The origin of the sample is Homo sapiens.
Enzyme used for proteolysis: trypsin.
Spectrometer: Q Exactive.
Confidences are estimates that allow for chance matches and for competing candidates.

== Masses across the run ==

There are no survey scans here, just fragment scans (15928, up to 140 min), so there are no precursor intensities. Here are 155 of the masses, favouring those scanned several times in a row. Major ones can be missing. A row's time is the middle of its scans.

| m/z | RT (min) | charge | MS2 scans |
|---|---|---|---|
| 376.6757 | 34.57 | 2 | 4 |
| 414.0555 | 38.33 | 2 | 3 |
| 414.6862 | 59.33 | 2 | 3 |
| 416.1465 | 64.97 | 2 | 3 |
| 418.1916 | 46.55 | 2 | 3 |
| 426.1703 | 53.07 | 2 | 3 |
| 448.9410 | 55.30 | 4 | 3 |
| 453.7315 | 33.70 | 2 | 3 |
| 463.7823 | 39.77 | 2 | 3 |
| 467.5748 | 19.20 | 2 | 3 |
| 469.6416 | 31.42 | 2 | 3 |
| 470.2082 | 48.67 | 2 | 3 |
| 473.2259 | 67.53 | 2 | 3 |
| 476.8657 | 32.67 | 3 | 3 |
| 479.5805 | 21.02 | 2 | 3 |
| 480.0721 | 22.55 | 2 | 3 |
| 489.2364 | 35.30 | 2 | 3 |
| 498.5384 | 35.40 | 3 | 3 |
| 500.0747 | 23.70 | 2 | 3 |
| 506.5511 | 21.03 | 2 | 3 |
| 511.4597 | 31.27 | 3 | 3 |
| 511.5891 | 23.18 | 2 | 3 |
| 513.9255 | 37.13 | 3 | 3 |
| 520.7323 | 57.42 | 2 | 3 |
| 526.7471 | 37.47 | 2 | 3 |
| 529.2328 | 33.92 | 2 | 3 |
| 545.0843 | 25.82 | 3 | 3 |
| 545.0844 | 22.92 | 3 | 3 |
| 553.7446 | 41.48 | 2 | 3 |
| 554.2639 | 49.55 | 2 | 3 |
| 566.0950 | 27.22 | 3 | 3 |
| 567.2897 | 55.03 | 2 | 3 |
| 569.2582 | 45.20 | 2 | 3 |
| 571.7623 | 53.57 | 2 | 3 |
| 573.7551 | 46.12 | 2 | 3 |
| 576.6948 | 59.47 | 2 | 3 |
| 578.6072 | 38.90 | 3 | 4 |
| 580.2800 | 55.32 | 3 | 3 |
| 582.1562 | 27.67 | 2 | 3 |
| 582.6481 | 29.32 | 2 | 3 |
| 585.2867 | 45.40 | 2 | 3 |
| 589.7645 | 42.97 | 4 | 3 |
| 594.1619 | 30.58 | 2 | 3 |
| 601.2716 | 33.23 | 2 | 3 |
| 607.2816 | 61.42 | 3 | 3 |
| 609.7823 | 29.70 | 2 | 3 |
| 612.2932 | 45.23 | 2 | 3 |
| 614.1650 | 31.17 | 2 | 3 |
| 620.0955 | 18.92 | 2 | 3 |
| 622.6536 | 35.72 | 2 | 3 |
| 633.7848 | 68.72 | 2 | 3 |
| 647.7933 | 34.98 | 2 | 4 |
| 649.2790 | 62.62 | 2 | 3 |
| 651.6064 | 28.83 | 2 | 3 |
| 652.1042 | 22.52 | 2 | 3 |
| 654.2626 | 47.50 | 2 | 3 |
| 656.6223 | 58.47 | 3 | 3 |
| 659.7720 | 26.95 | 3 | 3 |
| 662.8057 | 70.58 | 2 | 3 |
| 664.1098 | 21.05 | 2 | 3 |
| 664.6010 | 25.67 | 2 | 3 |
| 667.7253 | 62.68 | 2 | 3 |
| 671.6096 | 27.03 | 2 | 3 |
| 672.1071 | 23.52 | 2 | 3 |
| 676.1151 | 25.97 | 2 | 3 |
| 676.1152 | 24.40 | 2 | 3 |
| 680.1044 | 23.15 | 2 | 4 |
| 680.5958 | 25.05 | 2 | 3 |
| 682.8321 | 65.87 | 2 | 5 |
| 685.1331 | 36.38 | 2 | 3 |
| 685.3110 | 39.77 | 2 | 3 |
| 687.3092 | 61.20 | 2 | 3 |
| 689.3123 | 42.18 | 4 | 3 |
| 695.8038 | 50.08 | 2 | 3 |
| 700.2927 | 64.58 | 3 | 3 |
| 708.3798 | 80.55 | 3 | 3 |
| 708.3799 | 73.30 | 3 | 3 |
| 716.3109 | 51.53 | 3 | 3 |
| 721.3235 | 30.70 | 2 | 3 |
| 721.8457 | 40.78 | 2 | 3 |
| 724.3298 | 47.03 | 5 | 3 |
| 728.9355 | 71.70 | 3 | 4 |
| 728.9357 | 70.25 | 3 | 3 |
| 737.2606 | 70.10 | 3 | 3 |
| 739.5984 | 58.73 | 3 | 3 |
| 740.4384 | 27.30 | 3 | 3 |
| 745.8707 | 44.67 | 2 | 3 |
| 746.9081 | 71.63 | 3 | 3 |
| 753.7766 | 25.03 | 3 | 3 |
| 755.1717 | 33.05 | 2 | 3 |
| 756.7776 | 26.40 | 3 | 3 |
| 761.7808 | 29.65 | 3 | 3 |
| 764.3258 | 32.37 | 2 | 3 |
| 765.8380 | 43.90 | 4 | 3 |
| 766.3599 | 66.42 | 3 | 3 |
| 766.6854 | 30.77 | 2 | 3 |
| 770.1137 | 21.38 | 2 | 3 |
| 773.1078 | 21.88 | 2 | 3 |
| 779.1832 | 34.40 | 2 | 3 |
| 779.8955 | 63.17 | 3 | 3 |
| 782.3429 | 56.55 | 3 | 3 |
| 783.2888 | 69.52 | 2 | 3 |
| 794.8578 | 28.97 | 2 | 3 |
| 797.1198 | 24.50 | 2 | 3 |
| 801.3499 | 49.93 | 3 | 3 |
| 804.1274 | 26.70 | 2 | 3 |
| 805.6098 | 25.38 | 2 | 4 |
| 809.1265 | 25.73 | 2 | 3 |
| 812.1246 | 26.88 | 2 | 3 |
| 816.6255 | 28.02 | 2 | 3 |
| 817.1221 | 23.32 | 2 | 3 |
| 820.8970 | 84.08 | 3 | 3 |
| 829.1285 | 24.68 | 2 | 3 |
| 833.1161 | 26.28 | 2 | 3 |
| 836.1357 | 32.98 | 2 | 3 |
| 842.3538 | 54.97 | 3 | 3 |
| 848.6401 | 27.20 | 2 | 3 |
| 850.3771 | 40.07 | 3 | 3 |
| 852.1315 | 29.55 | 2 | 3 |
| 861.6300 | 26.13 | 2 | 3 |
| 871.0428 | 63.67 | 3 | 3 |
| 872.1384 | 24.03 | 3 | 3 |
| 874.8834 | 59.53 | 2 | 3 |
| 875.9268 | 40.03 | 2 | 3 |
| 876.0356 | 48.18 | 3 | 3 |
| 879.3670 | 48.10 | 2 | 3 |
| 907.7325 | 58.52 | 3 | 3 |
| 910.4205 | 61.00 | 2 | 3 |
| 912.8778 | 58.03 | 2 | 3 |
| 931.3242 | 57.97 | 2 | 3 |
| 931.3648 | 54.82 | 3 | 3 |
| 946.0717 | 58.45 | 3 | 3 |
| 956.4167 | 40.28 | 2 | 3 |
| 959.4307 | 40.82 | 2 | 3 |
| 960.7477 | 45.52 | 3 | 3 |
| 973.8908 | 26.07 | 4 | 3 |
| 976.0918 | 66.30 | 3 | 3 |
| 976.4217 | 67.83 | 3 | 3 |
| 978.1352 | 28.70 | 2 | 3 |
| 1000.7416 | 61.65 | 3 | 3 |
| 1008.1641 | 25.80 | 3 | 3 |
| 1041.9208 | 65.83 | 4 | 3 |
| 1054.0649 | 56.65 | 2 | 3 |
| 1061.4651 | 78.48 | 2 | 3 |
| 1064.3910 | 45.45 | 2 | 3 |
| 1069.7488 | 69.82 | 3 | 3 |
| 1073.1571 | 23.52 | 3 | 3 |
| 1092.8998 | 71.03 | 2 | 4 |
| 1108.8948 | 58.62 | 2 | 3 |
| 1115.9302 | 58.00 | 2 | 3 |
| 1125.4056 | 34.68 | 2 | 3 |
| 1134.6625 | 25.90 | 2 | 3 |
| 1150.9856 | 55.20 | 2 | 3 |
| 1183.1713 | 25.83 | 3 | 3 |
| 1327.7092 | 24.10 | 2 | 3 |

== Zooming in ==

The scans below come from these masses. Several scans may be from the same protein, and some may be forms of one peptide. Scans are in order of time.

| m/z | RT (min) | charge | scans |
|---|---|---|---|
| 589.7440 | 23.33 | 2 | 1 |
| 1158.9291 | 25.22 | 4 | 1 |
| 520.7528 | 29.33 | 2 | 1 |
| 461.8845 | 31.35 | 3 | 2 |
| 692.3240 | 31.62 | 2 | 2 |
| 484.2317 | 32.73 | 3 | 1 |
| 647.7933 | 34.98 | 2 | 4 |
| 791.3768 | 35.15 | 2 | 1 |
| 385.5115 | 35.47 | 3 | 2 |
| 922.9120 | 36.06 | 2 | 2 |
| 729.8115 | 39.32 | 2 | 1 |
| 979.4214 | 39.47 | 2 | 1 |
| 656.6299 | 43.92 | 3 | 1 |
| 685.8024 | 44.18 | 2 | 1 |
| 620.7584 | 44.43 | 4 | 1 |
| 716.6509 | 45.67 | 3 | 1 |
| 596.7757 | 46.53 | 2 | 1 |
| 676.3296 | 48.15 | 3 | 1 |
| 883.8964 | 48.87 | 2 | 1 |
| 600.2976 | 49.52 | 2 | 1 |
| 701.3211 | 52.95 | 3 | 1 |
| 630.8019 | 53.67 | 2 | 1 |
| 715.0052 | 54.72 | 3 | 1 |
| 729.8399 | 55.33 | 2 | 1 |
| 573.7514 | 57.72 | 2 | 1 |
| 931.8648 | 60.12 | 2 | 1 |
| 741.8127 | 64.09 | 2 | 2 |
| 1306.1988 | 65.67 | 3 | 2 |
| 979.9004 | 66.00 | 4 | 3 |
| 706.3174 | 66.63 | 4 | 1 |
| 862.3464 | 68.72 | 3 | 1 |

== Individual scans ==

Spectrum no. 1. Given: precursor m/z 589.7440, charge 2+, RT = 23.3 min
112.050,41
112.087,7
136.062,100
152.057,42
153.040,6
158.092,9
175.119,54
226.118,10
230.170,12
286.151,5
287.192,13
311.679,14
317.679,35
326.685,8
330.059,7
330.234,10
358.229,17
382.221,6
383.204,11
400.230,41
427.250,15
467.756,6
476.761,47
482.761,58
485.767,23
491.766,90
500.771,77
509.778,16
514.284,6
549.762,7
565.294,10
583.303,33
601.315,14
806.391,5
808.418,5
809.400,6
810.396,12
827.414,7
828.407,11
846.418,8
Interpretation: (tmt)-GAS(ph)SS(ph)PQR 90%; else (tmt)-GASS(ph)S(ph)PQR 5%
The site of the modification is ambiguous.
From: Serine/arginine repetitive matrix protein 1 (SRRM1, Q8IYB3)
Peak assignments (top candidate): 112.087 (imm(R-NH3)); 158.092 (y_1-NH3); 175.119 (y_1); 230.170 (tag ion); 286.151 (y_2-NH3); 287.192 (b_1); 330.234 (a_2); 358.229 (b_2); 382.221 (y_3-H2O); 383.204 (y_3-NH3); 400.230 (y_3); 427.250 (b_3-H3PO4); 514.284 (b_4-H3PO4)

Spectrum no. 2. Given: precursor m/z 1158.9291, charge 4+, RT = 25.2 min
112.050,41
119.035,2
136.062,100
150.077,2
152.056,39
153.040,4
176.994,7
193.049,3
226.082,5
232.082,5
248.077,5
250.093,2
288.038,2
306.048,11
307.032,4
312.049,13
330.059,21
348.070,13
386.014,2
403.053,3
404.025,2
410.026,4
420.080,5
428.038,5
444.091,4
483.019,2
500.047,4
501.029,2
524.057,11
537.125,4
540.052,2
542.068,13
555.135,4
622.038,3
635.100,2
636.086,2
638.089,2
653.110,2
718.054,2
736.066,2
Interpretation: no peptide assigned

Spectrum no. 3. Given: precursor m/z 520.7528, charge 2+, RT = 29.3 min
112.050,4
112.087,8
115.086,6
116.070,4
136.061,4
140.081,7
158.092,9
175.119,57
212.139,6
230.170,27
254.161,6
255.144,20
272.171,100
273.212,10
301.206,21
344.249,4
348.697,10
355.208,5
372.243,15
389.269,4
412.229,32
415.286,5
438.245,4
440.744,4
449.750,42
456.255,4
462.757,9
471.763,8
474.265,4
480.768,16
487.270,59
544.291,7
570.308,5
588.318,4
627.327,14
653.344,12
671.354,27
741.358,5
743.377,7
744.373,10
Interpretation: (tmt)-AADTT(ph)PR 99%
From: Nuclear envelope pore membrane protein POM 121 (POM121, Q96HA1) (or a close relative)
Peak assignments: 112.087 (imm(R-NH3)); 158.092 (y_1-NH3); 175.119 (y_1); 230.170 (tag ion); 254.161 (y_2-H2O); 255.144 (y_2-NH3); 272.171 (y_2); 273.212 (a_1); 301.206 (b_1); 344.249 (a_2); 355.208 (y_3-H3PO4); 372.243 (b_2); 456.255 (y_4-H3PO4); 471.763 (prec-H3PO4^2); 487.270 (b_3); 570.308 (b_4-H2O); 588.318 (b_4); 671.354 (b_5-H3PO4)

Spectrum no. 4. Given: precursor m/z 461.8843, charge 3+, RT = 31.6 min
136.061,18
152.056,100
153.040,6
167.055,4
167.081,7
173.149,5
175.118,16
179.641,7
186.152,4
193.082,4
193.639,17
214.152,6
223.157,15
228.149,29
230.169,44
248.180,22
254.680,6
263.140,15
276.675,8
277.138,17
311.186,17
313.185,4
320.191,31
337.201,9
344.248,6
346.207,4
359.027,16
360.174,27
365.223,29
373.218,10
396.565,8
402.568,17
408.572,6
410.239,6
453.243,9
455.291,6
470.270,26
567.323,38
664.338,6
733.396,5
Interpretation: (tmt)-RS(ph)PS(ph)PPPTR 99%
From: Serine/arginine repetitive matrix protein 1 (SRRM1, Q8IYB3)
Peak assignments: 175.118 (y_1); 193.639 (b_1^2); 228.149 (b_2-H3PO4^2); 230.169 (tag ion); 276.675 (b_3-H3PO4^2); 277.138 (b_2^2); 360.174 (b_4-H3PO4^2); 373.218 (y_3); 453.243 (y_4-NH3); 455.291 (b_2-H3PO4); 470.270 (y_4); 567.323 (y_5); 733.396 (y_7-H3PO4)

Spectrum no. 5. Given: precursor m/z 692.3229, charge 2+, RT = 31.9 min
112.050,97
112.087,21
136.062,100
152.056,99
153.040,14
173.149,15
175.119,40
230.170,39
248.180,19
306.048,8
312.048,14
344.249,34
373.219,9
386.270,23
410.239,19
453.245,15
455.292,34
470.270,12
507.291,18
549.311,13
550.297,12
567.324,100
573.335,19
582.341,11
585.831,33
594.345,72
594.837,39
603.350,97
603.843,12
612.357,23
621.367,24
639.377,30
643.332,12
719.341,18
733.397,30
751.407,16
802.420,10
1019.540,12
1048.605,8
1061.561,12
Same neutral mass as scan 4, in a different charge state and at about the same time. Shared peaks include that scan's y_1, y_3, y_4 and y_5.
Interpretation: (tmt)-RS(ph)PS(ph)PPPTR 99%
From: Serine/arginine repetitive matrix protein 1 (SRRM1, Q8IYB3)
Peak assignments: 112.087 (imm(R-NH3)); 175.119 (y_1); 230.170 (tag ion); 373.219 (y_3); 386.270 (b_1); 453.245 (y_4-NH3); 455.292 (b_2-H3PO4); 470.270 (y_4); 549.311 (y_5-H2O); 550.297 (y_5-NH3); 567.324 (y_5); 643.332 (prec-H3PO4^2); 719.341 (b_4-H3PO4); 733.397 (y_7-H3PO4)

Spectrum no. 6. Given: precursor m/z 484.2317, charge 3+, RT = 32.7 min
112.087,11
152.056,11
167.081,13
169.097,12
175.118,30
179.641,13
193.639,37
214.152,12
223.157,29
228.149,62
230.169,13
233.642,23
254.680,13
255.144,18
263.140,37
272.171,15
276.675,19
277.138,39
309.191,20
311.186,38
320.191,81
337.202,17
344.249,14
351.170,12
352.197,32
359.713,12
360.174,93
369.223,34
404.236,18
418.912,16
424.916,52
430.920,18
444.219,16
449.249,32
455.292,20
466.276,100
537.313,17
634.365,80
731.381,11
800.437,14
Interpretation: (tmt)-RS(ph)PS(ph)PAPPPR 99%
From: Serine/arginine repetitive matrix protein 1 (SRRM1, Q8IYB3)
Peak assignments: 112.087 (imm(R-NH3)); 169.097 (internal PA); 175.118 (y_1); 193.639 (b_1^2); 228.149 (b_2-H3PO4^2); 230.169 (tag ion); 233.642 (y_4^2); 255.144 (y_2-NH3); 272.171 (y_2); 276.675 (b_3-H3PO4^2); 277.138 (b_2^2); 352.197 (y_3-NH3); 360.174 (b_4-H3PO4^2); 369.223 (y_3); 444.219 (b_6-H3PO4^2); 449.249 (y_4-NH3); 455.292 (b_2-H3PO4); 466.276 (y_4); 537.313 (y_5); 634.365 (y_6); 800.437 (y_8-H3PO4)

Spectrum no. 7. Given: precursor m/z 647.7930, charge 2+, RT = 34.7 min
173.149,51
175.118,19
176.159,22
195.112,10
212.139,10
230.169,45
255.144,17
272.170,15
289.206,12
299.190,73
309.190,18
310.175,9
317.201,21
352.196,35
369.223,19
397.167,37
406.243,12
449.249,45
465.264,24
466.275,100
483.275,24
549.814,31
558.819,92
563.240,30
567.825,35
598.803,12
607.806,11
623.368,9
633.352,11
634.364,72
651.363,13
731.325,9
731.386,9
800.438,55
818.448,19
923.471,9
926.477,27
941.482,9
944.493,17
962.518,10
Against scan 6, this peptide measures about 156.10 Da lighter. The peaks in common include scan 6's y_1, y_2, y_3, y_4 and y_6.
Interpretation: (tmt)-S(ph)PS(ph)PAPPPR 99%
From: Serine/arginine repetitive matrix protein 1 (SRRM1, Q8IYB3)
Peak assignments: 175.118 (y_1); 195.112 (internal PP); 230.169 (tag ion); 255.144 (y_2-NH3); 272.170 (y_2); 352.196 (y_3-NH3); 369.223 (y_3); 397.167 (b_1); 449.249 (y_4-NH3); 466.275 (y_4); 563.240 (b_3-H3PO4); 598.803 (prec-H3PO4^2); 634.364 (y_6); 731.325 (b_5-H3PO4); 800.438 (y_8-H3PO4)

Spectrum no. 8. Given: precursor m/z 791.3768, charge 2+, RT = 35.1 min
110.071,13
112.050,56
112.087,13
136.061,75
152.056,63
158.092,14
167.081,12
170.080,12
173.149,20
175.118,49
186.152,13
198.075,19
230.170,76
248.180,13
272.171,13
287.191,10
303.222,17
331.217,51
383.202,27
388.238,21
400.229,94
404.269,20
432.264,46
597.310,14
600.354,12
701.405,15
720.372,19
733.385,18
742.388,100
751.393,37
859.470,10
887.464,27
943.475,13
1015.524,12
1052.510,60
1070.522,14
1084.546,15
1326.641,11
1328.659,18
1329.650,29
Interpretation: (tmt)-TTPATGEQS(ph)PGAR 99%
From: NEDD4-like E3 ubiquitin-protein ligase WWP2 (WWP2, O00308)
Peak assignments: 112.087 (imm(R-NH3)); 158.092 (y_1-NH3); 175.118 (y_1); 230.170 (tag ion); 303.222 (a_1); 331.217 (b_1); 383.202 (y_4-NH3); 400.229 (y_4); 404.269 (a_2); 432.264 (b_2); 597.310 (y_6-H3PO4); 600.354 (b_4); 701.405 (b_5); 742.388 (prec-H3PO4^2); 859.470 (a_7); 887.464 (b_7); 1015.524 (b_8); 1052.510 (y_11-H3PO4); 1084.546 (b_9-H3PO4)

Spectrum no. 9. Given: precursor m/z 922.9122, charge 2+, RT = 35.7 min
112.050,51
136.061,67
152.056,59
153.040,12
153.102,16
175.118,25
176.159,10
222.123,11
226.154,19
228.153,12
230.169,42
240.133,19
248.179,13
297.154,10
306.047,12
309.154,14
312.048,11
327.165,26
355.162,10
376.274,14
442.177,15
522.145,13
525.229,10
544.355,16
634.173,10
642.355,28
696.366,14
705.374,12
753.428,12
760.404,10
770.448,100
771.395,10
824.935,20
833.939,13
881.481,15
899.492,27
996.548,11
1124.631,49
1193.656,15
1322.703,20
Interpretation: no confident match

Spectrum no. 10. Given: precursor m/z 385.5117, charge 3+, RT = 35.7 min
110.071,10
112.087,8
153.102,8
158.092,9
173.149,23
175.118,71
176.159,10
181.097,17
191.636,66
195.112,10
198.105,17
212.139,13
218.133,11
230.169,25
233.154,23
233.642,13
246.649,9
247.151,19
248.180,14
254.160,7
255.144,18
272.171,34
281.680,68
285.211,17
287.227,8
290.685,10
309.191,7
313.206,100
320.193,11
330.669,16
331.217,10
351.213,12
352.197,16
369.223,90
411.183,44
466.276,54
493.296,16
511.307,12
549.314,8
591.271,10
Interpretation: (tmt)-T(ph)PT(ph)PPPR 99%
From: Serine/arginine repetitive matrix protein 1 (SRRM1, Q8IYB3)
Peak assignments: 112.087 (imm(R-NH3)); 158.092 (y_1-NH3); 175.118 (y_1); 230.169 (tag ion); 233.642 (y_4^2); 254.160 (y_2-H2O); 255.144 (y_2-NH3); 272.171 (y_2); 351.213 (y_3-H2O); 352.197 (y_3-NH3); 369.223 (y_3); 411.183 (b_1); 466.276 (y_4); 549.314 (y_5-H3PO4); 591.271 (b_3-H3PO4)

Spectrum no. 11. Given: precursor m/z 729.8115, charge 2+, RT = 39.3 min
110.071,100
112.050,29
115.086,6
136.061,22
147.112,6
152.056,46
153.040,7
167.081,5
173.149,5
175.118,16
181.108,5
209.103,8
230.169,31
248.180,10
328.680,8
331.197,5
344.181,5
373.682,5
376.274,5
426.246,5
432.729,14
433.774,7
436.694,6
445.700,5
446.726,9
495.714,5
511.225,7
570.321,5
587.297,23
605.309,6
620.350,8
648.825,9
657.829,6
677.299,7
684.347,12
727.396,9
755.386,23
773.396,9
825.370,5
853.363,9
Interpretation: (tmt)-GSSGS(ph)PAHAESY 45%; else (tmt)-GSS(ph)GSPAHAESY 10%; else (tmt)-GS(ph)SGSPAHAESY 5%; else (tmt)-GSSGSPAHAESY(ph) 5%; else anything else 35%
The site of the modification is ambiguous.
From: Fos-related antigen 2 (FOSL2, P15408), if the peptide is right
Peak assignments (top candidate): 110.071 (imm(H)); 230.169 (tag ion); 446.726 (b_8-H3PO4^2); 495.714 (b_8^2); 587.297 (b_5-H3PO4); 677.299 (y_6); 684.347 (b_6-H3PO4); 755.386 (b_7-H3PO4); 825.370 (a_7); 853.363 (b_7)

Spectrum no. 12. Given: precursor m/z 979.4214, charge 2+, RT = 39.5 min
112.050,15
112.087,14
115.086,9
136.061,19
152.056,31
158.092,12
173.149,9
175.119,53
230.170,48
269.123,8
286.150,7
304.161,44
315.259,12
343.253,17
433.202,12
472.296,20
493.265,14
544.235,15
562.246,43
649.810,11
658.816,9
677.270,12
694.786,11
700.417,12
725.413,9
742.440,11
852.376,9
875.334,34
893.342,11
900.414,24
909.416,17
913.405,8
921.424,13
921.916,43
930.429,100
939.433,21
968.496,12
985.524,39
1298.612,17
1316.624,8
Interpretation: (tmt)-LEGGRQDS(ph)EDEEER 99%
From: Polycomb group RING finger protein 6 (PCGF6, Q9BYE7)
Peak assignments: 112.087 (imm(R-NH3)); 158.092 (y_1-NH3); 175.119 (y_1); 230.170 (tag ion); 286.150 (y_2-H2O); 304.161 (y_2); 315.259 (a_1); 343.253 (b_1); 433.202 (y_3); 472.296 (b_2); 493.265 (b_7^2); 544.235 (y_4-H2O); 562.246 (y_4); 649.810 (b_10-H3PO4^2); 677.270 (y_5); 694.786 (y_12-H3PO4^2); 725.413 (b_5-NH3); 742.440 (b_5); 875.334 (y_7-H3PO4); 930.429 (prec-H3PO4^2); 968.496 (b_7-NH3); 985.524 (b_7); 1298.612 (b_10-H3PO4)

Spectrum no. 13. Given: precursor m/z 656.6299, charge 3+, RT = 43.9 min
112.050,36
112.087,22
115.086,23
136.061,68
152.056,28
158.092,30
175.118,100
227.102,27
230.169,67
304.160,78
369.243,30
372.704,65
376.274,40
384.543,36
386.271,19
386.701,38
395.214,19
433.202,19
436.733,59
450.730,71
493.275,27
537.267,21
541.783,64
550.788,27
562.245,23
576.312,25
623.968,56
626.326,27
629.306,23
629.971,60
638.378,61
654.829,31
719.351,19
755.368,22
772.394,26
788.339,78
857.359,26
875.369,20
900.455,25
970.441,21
Interpretation: (tmt)-RPC(cam)EQIS(ph)PEEEER 99%
From: Fos-related antigen 1 (FOSL1, P15407)
Peak assignments: 112.087 (imm(R-NH3)); 158.092 (y_1-NH3); 175.118 (y_1); 227.102 (internal PE); 230.169 (tag ion); 304.160 (y_2); 386.271 (b_1); 386.701 (b_4^2); 433.202 (y_3); 450.730 (b_5^2); 541.783 (b_7-H3PO4^2); 562.245 (y_4); 623.968 (prec-H3PO4^3); 626.326 (b_3-NH3); 654.829 (b_9-H3PO4^2); 719.351 (b_10-H3PO4^2); 755.368 (b_4-NH3); 772.394 (b_4); 788.339 (y_6); 857.359 (y_7-H3PO4); 900.455 (b_5); 970.441 (y_8-H3PO4)

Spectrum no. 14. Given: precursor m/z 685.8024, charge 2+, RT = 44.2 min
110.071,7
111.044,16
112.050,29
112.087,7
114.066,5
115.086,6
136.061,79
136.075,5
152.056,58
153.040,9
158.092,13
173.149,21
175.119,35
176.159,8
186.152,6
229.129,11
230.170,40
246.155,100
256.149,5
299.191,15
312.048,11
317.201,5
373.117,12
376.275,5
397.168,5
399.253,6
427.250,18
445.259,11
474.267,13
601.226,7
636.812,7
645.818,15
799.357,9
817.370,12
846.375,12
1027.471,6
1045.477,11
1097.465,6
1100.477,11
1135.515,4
Interpretation: (tmt)-S(ph)QPC(cam)DLDAR 99%
From: Protein FAM53C (FAM53C, Q9NYF3)
Peak assignments: 112.087 (imm(R-NH3)); 158.092 (y_1-NH3); 175.119 (y_1); 229.129 (y_2-NH3); 230.170 (tag ion); 246.155 (y_2); 373.117 (internal PC(cam)D); 397.168 (b_1); 427.250 (b_2-H3PO4); 474.267 (y_4); 601.226 (internal PC(cam)DLD); 636.812 (prec-H3PO4^2); 799.357 (b_5-H3PO4); 846.375 (y_7); 1027.471 (b_7-H3PO4)

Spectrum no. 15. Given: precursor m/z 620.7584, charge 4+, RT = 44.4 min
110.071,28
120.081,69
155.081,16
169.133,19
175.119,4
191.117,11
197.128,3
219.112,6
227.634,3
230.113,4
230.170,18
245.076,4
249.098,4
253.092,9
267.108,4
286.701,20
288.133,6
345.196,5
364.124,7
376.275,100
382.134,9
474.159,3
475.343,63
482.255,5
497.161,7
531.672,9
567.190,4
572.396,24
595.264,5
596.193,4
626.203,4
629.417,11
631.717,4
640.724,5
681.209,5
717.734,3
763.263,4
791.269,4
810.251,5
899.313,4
Interpretation: no peptide assigned

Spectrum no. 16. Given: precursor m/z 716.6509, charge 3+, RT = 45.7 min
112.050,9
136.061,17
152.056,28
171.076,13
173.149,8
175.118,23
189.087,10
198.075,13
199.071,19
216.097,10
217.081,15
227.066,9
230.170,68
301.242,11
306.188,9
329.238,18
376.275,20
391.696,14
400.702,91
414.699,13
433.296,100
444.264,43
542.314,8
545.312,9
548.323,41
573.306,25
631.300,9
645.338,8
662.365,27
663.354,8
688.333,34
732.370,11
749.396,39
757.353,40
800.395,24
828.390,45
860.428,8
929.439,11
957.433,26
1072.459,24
Interpretation: (tmt)-VDEDS(ph)AEDTQSNDGK(tmt) 99%
From: STE20-like serine/threonine-protein kinase (SLK, Q9H2G2)
Peak assignments: 189.087 (internal DT-CO); 199.071 (internal DT-H2O); 216.097 (internal QS); 217.081 (internal DT); 230.170 (tag ion); 301.242 (a_1); 329.238 (b_1); 376.275 (y_1); 433.296 (y_2); 444.264 (b_2); 545.312 (a_3); 548.323 (y_3); 573.306 (b_3); 645.338 (y_4-NH3); 662.365 (y_4); 688.333 (b_4); 732.370 (y_5-NH3); 749.396 (y_5); 757.353 (b_5-H3PO4); 828.390 (b_6-H3PO4); 860.428 (y_6-NH3); 957.433 (b_7-H3PO4); 1072.459 (b_8-H3PO4)

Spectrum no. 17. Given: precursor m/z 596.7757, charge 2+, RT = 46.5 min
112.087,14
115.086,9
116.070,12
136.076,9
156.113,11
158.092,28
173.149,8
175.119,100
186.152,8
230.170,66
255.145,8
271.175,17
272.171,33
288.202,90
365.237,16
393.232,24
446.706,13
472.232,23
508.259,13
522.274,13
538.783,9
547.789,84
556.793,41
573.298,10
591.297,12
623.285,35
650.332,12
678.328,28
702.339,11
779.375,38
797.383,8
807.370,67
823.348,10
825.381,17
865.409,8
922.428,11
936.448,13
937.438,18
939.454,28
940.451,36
Interpretation: (tmt)-YES(ph)SEIR 65%; else (tmt)-YESS(ph)EIR 30%
The site of the modification is ambiguous.
From: Protein disulfide isomerase CRELD2 (CRELD2, Q6UXH1)
Peak assignments (top candidate): 112.087 (imm(R-NH3)); 136.076 (imm(Y)); 158.092 (y_1-NH3); 175.119 (y_1); 230.170 (tag ion); 271.175 (y_2-NH3); 288.202 (y_2); 365.237 (a_1); 393.232 (b_1); 522.274 (b_2); 547.789 (prec-H3PO4^2); 573.298 (y_5-H3PO4); 591.297 (b_3-H3PO4); 678.328 (b_4-H3PO4); 702.339 (y_6-H3PO4); 807.370 (b_5-H3PO4)

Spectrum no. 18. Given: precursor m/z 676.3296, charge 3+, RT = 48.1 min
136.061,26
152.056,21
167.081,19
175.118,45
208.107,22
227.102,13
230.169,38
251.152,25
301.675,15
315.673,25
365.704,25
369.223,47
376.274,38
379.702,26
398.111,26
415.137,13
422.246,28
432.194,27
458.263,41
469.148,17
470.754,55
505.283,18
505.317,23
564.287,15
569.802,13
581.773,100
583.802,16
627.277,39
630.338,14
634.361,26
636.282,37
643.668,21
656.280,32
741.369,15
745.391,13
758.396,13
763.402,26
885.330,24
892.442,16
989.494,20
Interpretation: (tmt)-RDEQLS(ph)PEEEEK(tmt) 99%
From: Fos-related antigen 2 (FOSL2, P15408)
Peak assignments: 230.169 (tag ion); 251.152 (b_2^2); 315.673 (b_3^2); 376.274 (y_1); 379.702 (b_4^2); 470.754 (b_6-H3PO4^2); 505.317 (y_2); 583.802 (b_8-H3PO4^2); 630.338 (b_3); 634.361 (y_3); 643.668 (prec-H3PO4^3); 741.369 (b_4-NH3); 745.391 (y_4-H2O); 758.396 (b_4); 763.402 (y_4); 892.442 (y_5); 989.494 (y_6)

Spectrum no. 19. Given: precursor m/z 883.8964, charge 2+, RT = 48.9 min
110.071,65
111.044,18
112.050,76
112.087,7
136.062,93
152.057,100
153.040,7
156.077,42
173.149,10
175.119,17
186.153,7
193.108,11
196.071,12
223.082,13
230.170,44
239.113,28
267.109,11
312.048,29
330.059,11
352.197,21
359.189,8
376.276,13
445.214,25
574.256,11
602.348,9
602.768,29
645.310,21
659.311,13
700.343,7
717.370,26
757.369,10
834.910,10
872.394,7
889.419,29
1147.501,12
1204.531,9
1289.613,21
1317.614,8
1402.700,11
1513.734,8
Interpretation: (tmt)-TRDDGDEEGLLT(ph)H 99%
From: Isoform 1 of RNA-binding protein Raly (RALY, Q9UKM9-2) (or a close relative)
Peak assignments: 110.071 (imm(H)); 112.087 (imm(R-NH3)); 156.077 (y_1); 230.170 (tag ion); 239.113 (y_2-H3PO4); 352.197 (y_3-H3PO4); 445.214 (b_6^2); 574.256 (b_8^2); 602.348 (b_3); 602.768 (b_9^2); 659.311 (b_10^2); 700.343 (b_4-NH3); 717.370 (b_4); 757.369 (b_5-NH3); 834.910 (prec-H3PO4^2); 872.394 (b_6-NH3); 889.419 (b_6); 1147.501 (b_8); 1204.531 (b_9); 1289.613 (a_10); 1317.614 (b_10); 1513.734 (b_12-H3PO4)

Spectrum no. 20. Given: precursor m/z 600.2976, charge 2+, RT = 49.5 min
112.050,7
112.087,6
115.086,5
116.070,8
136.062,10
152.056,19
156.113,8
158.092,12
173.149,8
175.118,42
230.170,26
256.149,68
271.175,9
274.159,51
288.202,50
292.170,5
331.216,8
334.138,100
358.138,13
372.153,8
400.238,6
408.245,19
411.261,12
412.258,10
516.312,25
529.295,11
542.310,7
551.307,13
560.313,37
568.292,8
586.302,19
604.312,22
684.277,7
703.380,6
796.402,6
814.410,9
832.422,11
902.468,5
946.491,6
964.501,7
Interpretation: (tmt)-TS(ph)ADVEIR 95%
From: Helicase SRCAP (SRCAP, Q6ZRS2)
Peak assignments: 112.087 (imm(R-NH3)); 158.092 (y_1-NH3); 175.118 (y_1); 230.170 (tag ion); 271.175 (y_2-NH3); 288.202 (y_2); 331.216 (b_1); 400.238 (b_2-H3PO4); 516.312 (y_4); 551.307 (prec-H3PO4^2); 586.302 (b_4-H3PO4); 684.277 (b_4); 814.410 (b_6-H3PO4)

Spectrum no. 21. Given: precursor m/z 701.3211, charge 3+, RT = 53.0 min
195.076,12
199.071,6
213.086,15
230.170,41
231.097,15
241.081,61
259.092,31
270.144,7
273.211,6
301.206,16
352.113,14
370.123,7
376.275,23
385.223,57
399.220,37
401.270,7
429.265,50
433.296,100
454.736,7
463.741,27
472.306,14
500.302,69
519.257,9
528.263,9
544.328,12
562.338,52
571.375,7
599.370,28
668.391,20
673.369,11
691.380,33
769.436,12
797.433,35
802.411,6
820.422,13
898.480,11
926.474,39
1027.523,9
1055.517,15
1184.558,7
Interpretation: (tmt)-AQAVS(ph)EEEEEEEGK(tmt) 99%
From: ATP-dependent RNA helicase DDX24 (DDX24, Q9GZR7)
Peak assignments: 230.170 (tag ion); 231.097 (internal EE-CO); 241.081 (internal EE-H2O); 259.092 (internal EE); 273.211 (a_1); 301.206 (b_1); 376.275 (y_1); 401.270 (a_2); 429.265 (b_2); 433.296 (y_2); 472.306 (a_3); 500.302 (b_3); 544.328 (y_3-H2O); 562.338 (y_3); 571.375 (a_4); 599.370 (b_4); 668.391 (b_5-H3PO4); 673.369 (y_4-H2O); 691.380 (y_4); 797.433 (b_6-H3PO4); 802.411 (y_5-H2O); 820.422 (y_5); 926.474 (b_7-H3PO4); 1055.517 (b_8-H3PO4); 1184.558 (b_9-H3PO4)

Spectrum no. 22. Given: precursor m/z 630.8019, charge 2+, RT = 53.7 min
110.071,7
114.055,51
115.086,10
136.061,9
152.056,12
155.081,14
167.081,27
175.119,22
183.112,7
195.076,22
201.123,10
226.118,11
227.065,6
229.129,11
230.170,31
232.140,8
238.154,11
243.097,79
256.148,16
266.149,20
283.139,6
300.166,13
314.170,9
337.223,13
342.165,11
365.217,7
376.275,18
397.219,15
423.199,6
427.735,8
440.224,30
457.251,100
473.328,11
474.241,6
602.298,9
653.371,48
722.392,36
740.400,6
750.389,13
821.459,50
Interpretation: (ac)-AEVVS(ph)PVPGAGR 99%
From: Isoform 3 of Histone acetyltransferase KAT5 (KAT5, Q92993-3)
Peak assignments: 114.055 (b_1); 155.081 (internal PG); 175.119 (y_1); 226.118 (internal PGA); 232.140 (y_2); 243.097 (b_2); 283.139 (internal PGAG); 314.170 (a_3); 342.165 (b_3); 440.224 (y_5-NH3); 457.251 (y_5); 653.371 (y_7); 722.392 (y_8-H3PO4); 821.459 (y_9-H3PO4)

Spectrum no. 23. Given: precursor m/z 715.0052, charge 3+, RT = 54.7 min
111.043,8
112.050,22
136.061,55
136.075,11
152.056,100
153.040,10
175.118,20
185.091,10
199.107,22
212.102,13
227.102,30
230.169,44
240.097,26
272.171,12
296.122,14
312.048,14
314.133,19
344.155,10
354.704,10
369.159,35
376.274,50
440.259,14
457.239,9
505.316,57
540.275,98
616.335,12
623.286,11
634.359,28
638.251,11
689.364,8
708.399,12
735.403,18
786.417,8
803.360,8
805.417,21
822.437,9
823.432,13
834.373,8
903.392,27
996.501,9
Interpretation: unidentified

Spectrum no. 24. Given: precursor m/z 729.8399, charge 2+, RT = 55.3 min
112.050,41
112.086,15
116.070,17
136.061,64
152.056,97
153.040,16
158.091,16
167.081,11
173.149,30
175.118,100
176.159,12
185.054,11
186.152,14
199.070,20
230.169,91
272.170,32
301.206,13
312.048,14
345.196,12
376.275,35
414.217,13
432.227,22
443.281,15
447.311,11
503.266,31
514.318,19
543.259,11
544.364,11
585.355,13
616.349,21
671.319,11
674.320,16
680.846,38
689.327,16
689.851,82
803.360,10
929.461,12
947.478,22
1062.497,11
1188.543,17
Interpretation: (tmt)-S(ph)DEQLSSLDR 95%
From: Rap guanine nucleotide exchange factor 1 (RAPGEF1, Q13905)
Peak assignments: 112.086 (imm(R-NH3)); 158.091 (y_1-NH3); 175.118 (y_1); 230.169 (tag ion); 414.217 (b_2-H3PO4); 543.259 (b_3-H3PO4); 671.319 (b_4-H3PO4); 680.846 (prec-H3PO4^2); 929.461 (y_8-H2O); 947.478 (y_8); 1062.497 (y_9)

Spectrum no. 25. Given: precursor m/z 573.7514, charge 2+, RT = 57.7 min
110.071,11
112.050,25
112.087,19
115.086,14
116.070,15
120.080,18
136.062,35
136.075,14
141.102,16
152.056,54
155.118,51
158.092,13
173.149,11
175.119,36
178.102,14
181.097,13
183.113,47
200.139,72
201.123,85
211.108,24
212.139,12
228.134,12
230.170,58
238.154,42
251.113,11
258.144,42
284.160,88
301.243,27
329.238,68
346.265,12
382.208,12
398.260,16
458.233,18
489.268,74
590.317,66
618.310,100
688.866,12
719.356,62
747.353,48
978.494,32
Interpretation: (tmt)-VC(cam)EETS(ph)L 85%; else (tmt)-VC(cam)EET(ph)SL 5%
The site of the modification is ambiguous.
From: Ubiquitin thioesterase otulin (OTULIN, Q96BN8)
Peak assignments (top candidate): 201.123 (y_2-H3PO4); 230.170 (tag ion); 301.243 (a_1); 329.238 (b_1); 489.268 (b_2); 590.317 (a_3); 618.310 (b_3); 719.356 (a_4); 747.353 (b_4)

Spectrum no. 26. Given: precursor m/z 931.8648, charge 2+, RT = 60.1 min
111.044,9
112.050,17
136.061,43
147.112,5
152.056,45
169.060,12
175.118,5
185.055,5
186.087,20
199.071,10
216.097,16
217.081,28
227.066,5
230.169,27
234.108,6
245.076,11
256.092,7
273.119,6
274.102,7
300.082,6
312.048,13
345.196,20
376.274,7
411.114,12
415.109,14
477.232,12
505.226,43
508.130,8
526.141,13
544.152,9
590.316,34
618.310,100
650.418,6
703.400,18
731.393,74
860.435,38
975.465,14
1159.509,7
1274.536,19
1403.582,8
Interpretation: (tmt)-DC(cam)LIEDS(ph)DDEAGQS 99%
From: Cytoplasmic tRNA 2-thiolation protein 2 (CTU2, Q2VPK5)
Peak assignments: 186.087 (internal GQ); 216.097 (y_2-H2O); 217.081 (y_2-NH3); 227.066 (internal ED-H2O); 230.169 (tag ion); 234.108 (y_2); 245.076 (internal ED); 273.119 (y_3-H2O); 274.102 (y_3-NH3); 345.196 (b_1); 477.232 (a_2); 505.226 (b_2); 590.316 (a_3); 618.310 (b_3); 703.400 (a_4); 731.393 (b_4); 860.435 (b_5); 975.465 (b_6); 1159.509 (b_8-H3PO4); 1274.536 (b_9-H3PO4); 1403.582 (b_10-H3PO4)

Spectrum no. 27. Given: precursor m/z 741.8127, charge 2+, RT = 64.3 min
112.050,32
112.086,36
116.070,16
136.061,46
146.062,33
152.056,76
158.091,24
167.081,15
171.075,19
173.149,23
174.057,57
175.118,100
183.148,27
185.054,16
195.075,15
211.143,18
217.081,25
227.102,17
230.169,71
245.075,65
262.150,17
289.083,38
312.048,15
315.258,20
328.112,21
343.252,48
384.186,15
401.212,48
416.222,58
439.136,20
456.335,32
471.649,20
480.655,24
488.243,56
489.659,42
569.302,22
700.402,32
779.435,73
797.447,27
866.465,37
Interpretation: (ac)-MDETS(ph)PLVSPER 90%
From: Phosphatidylinositol 4-kinase type 2-alpha (PI4K2A, Q9BTU6)
Peak assignments: 112.086 (imm(R-NH3)); 146.062 (a_1); 158.091 (y_1-NH3); 174.057 (b_1); 175.118 (y_1); 183.148 (internal PL-CO); 211.143 (internal PL); 217.081 (internal DE-CO); 227.102 (internal PE); 245.075 (internal DE); 289.083 (b_2); 384.186 (y_3-NH3); 401.212 (y_3); 488.243 (y_4); 569.302 (y_5-H2O); 779.435 (y_7-H2O); 797.447 (y_7); 866.465 (y_8-H3PO4)

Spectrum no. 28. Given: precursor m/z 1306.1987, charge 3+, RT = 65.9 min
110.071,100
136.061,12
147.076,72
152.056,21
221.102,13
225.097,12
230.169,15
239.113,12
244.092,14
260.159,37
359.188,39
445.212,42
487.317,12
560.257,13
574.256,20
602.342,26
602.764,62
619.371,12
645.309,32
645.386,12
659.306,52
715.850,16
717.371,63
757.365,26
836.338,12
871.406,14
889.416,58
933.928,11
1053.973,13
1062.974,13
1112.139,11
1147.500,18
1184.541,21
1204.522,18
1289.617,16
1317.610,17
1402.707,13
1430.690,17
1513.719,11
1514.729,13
Interpretation: (tmt)-TRDDGDEEGLLT(ph)HSEEELEHS(ph)QDTDADDGALQ 45%; else (tmt)-TRDDGDEEGLLT(ph)HSEEELEHSQDT(ph)DADDGALQ 35%; else anything else 20%
The site of the modification is ambiguous.
From: Isoform 1 of RNA-binding protein Raly (RALY, Q9UKM9-2) (or a close relative), if the peptide is right
Peak assignments (top candidate): 110.071 (imm(H)); 147.076 (y_1); 225.097 (internal HS); 230.169 (tag ion); 244.092 (internal QD); 260.159 (y_2); 359.188 (b_4^2); 445.212 (b_6^2); 487.317 (b_2); 574.256 (b_8^2); 602.342 (b_3); 602.764 (b_9^2); 659.306 (b_10^2); 715.850 (b_11^2); 717.371 (b_4); 757.365 (b_5-NH3); 871.406 (b_6-H2O); 889.416 (b_6); 933.928 (b_15-H3PO4^2); 1062.974 (b_17-H3PO4^2); 1147.500 (b_8); 1204.522 (b_9); 1289.617 (a_10); 1317.610 (b_10); 1430.690 (b_11); 1513.719 (b_12-H3PO4); 1514.729 (b_12-H3PO4 isotope)

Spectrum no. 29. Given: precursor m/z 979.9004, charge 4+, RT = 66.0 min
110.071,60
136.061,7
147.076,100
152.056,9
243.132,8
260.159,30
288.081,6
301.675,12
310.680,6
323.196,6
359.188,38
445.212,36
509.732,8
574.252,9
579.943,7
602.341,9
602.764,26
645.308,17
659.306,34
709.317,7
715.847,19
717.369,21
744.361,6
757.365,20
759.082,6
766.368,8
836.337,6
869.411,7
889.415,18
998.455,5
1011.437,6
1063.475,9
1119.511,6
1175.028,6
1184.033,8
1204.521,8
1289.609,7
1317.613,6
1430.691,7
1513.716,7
Interpretation: (tmt)-TRDDGDEEGLLT(ph)HSEEELEHS(ph)QDTDADDGALQ 30%; else (tmt)-TRDDGDEEGLLT(ph)HSEEELEHSQDT(ph)DADDGALQ 25%; else (tmt)-TRDDGDEEGLLTHS(ph)EEELEHS(ph)QDTDADDGALQ 15%; else (tmt)-TRDDGDEEGLLTHS(ph)EEELEHSQDT(ph)DADDGALQ 15%
The site of the modification is ambiguous.
From: Isoform 1 of RNA-binding protein Raly (RALY, Q9UKM9-2) (or a close relative)
Peak assignments (top candidate): 110.071 (imm(H)); 147.076 (y_1); 243.132 (y_2-NH3); 260.159 (y_2); 288.081 (internal DDG); 301.675 (b_3^2); 359.188 (b_4^2); 445.212 (b_6^2); 509.732 (b_7^2); 574.252 (b_8^2); 602.341 (b_3); 602.764 (b_9^2); 659.306 (b_10^2); 715.847 (b_11^2); 717.369 (b_4); 757.365 (b_5-NH3); 869.411 (b_14-H3PO4^2); 889.415 (b_6); 998.455 (b_16-H3PO4^2); 1119.511 (b_18-H3PO4^2); 1184.033 (b_19-H3PO4^2); 1204.521 (b_9); 1289.609 (a_10); 1317.613 (b_10); 1430.691 (b_11); 1513.716 (b_12-H3PO4)

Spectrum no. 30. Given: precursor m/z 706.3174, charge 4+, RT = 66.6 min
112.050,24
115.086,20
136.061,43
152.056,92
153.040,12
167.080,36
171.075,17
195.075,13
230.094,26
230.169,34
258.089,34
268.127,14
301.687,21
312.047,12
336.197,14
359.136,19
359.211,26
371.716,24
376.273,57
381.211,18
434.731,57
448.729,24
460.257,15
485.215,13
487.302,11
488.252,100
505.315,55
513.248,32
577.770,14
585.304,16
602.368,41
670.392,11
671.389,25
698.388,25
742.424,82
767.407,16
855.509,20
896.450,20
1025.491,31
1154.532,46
Interpretation: (tmt)-EEPLS(ph)EEEPC(cam)TSTAIAS(ph)PEK(tmt) 99%
From: Nucleolar protein 58 (NOP58, Q9Y2X3)
Peak assignments: 230.094 (internal PC(cam)-CO); 230.169 (tag ion); 258.089 (internal PC(cam)); 301.687 (y_3^2); 336.197 (y_4-H3PO4^2); 359.136 (internal PC(cam)T); 359.211 (b_1); 371.716 (y_5-H3PO4^2); 376.273 (y_1); 460.257 (a_2); 487.302 (y_2-H2O); 488.252 (b_2); 505.315 (y_2); 585.304 (b_3); 602.368 (y_3); 670.392 (a_4); 671.389 (y_4-H3PO4); 698.388 (b_4); 742.424 (y_5-H3PO4); 767.407 (b_5-H3PO4); 855.509 (y_6-H3PO4); 896.450 (b_6-H3PO4); 1025.491 (b_7-H3PO4); 1154.532 (b_8-H3PO4)

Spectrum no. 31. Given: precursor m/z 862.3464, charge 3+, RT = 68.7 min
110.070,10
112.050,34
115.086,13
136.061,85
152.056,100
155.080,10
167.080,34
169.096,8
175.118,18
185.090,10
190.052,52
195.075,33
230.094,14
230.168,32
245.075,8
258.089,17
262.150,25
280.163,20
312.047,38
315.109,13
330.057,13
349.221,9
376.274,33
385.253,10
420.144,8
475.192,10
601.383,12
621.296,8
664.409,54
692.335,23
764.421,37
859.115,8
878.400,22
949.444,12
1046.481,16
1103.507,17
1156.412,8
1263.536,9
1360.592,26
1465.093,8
Interpretation: (ac)-M(ox)ETDES(ph)PSPLPC(cam)GPAGEAVMESR 60%; else (ac)-M(ox)ETDESPS(ph)PLPC(cam)GPAGEAVMESR 35%
The site of the modification is ambiguous.
From: Microprocessor complex subunit DGCR8 (DGCR8, Q8WYQ5)
Peak assignments (top candidate): 175.118 (y_1); 190.052 (b_1); 262.150 (y_2); 315.109 (internal PC(cam)G); 420.144 (b_3); 621.296 (y_5); 692.335 (y_6); 878.400 (y_8); 949.444 (y_9); 1046.481 (y_10); 1103.507 (y_11); 1263.536 (y_12); 1360.592 (y_13)

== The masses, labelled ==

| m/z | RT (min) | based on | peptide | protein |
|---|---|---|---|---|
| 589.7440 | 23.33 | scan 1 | (tmt)-GAS(ph)SS(ph)PQR (site uncertain) | SRRM1 |
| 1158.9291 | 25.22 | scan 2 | unknown | - |
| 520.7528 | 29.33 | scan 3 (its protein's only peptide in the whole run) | (tmt)-AADTT(ph)PR | POM121 (or a close relative) (rests on one peptide) |
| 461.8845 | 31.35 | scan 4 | (tmt)-RS(ph)PS(ph)PPPTR | SRRM1 |
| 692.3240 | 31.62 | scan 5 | (tmt)-RS(ph)PS(ph)PPPTR | SRRM1 |
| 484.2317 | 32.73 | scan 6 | (tmt)-RS(ph)PS(ph)PAPPPR | SRRM1 |
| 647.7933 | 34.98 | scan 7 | (tmt)-S(ph)PS(ph)PAPPPR | SRRM1 |
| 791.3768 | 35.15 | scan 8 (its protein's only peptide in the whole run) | (tmt)-TTPATGEQS(ph)PGAR | WWP2 (rests on one peptide) |
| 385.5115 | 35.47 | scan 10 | (tmt)-T(ph)PT(ph)PPPR | SRRM1 |
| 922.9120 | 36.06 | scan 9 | unknown | - |
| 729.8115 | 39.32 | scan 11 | (tmt)-GSSGS(ph)PAHAESY (only a guess) | FOSL2, if the peptide is right |
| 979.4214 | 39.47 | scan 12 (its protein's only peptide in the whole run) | (tmt)-LEGGRQDS(ph)EDEEER | PCGF6 (rests on one peptide) |
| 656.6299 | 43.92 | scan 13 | (tmt)-RPC(cam)EQIS(ph)PEEEER | FOSL1 |
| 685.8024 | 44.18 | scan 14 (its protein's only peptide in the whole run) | (tmt)-S(ph)QPC(cam)DLDAR | FAM53C (rests on one peptide) |
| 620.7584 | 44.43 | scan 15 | unknown | - |
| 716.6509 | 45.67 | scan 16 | (tmt)-VDEDS(ph)AEDTQSNDGK(tmt) | SLK |
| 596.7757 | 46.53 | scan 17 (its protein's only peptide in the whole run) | (tmt)-YES(ph)SEIR (site uncertain) | CRELD2 (rests on one peptide) |
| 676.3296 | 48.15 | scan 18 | (tmt)-RDEQLS(ph)PEEEEK(tmt) | FOSL2 |
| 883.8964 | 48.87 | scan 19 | (tmt)-TRDDGDEEGLLT(ph)H | RALY (or a close relative) |
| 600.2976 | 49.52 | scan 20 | (tmt)-TS(ph)ADVEIR | SRCAP |
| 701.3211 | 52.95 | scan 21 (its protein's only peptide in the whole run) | (tmt)-AQAVS(ph)EEEEEEEGK(tmt) | DDX24 (rests on one peptide) |
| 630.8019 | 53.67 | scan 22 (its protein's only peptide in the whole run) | (ac)-AEVVS(ph)PVPGAGR | KAT5 (rests on one peptide) |
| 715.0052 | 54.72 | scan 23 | unknown | - |
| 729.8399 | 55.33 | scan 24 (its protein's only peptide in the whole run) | (tmt)-S(ph)DEQLSSLDR | RAPGEF1 (rests on one peptide) |
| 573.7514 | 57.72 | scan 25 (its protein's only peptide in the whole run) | (tmt)-VC(cam)EETS(ph)L (site uncertain) | OTULIN (rests on one peptide) |
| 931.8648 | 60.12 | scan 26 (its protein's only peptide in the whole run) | (tmt)-DC(cam)LIEDS(ph)DDEAGQS | CTU2 (rests on one peptide) |
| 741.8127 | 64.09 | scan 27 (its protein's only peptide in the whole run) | (ac)-MDETS(ph)PLVSPER | PI4K2A (rests on one peptide) |
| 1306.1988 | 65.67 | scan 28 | (tmt)-TRDDGDEEGLLT(ph)HSEEELEHS(ph)QDTDADDGALQ (only a guess) | RALY (or a close relative), if the peptide is right |
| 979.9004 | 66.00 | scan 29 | (tmt)-TRDDGDEEGLLT(ph)HSEEELEHS(ph)QDTDADDGALQ (site uncertain) | RALY (or a close relative) |
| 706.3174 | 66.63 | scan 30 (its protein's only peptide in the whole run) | (tmt)-EEPLS(ph)EEEPC(cam)TSTAIAS(ph)PEK(tmt) | NOP58 (rests on one peptide) |
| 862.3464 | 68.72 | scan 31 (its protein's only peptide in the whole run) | (ac)-M(ox)ETDES(ph)PSPLPC(cam)GPAGEAVMESR (site uncertain) | DGCR8 (rests on one peptide) |

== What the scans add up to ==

- Scans 1, 4, 5, 6, 7 and 10: 5 peptides of Serine/arginine repetitive matrix protein 1 (SRRM1, Q8IYB3). These scans cover residues 548-556, 559-568, 572-578 and 703-710 of its 904 residues.
- Scans 19 and 29: 2 peptides of Isoform 1 of RNA-binding protein Raly (RALY, Q9UKM9-2). These scans cover residues 259-290 of its 290 residues. Each could also come from a close relative. Scan 28 may belong here too.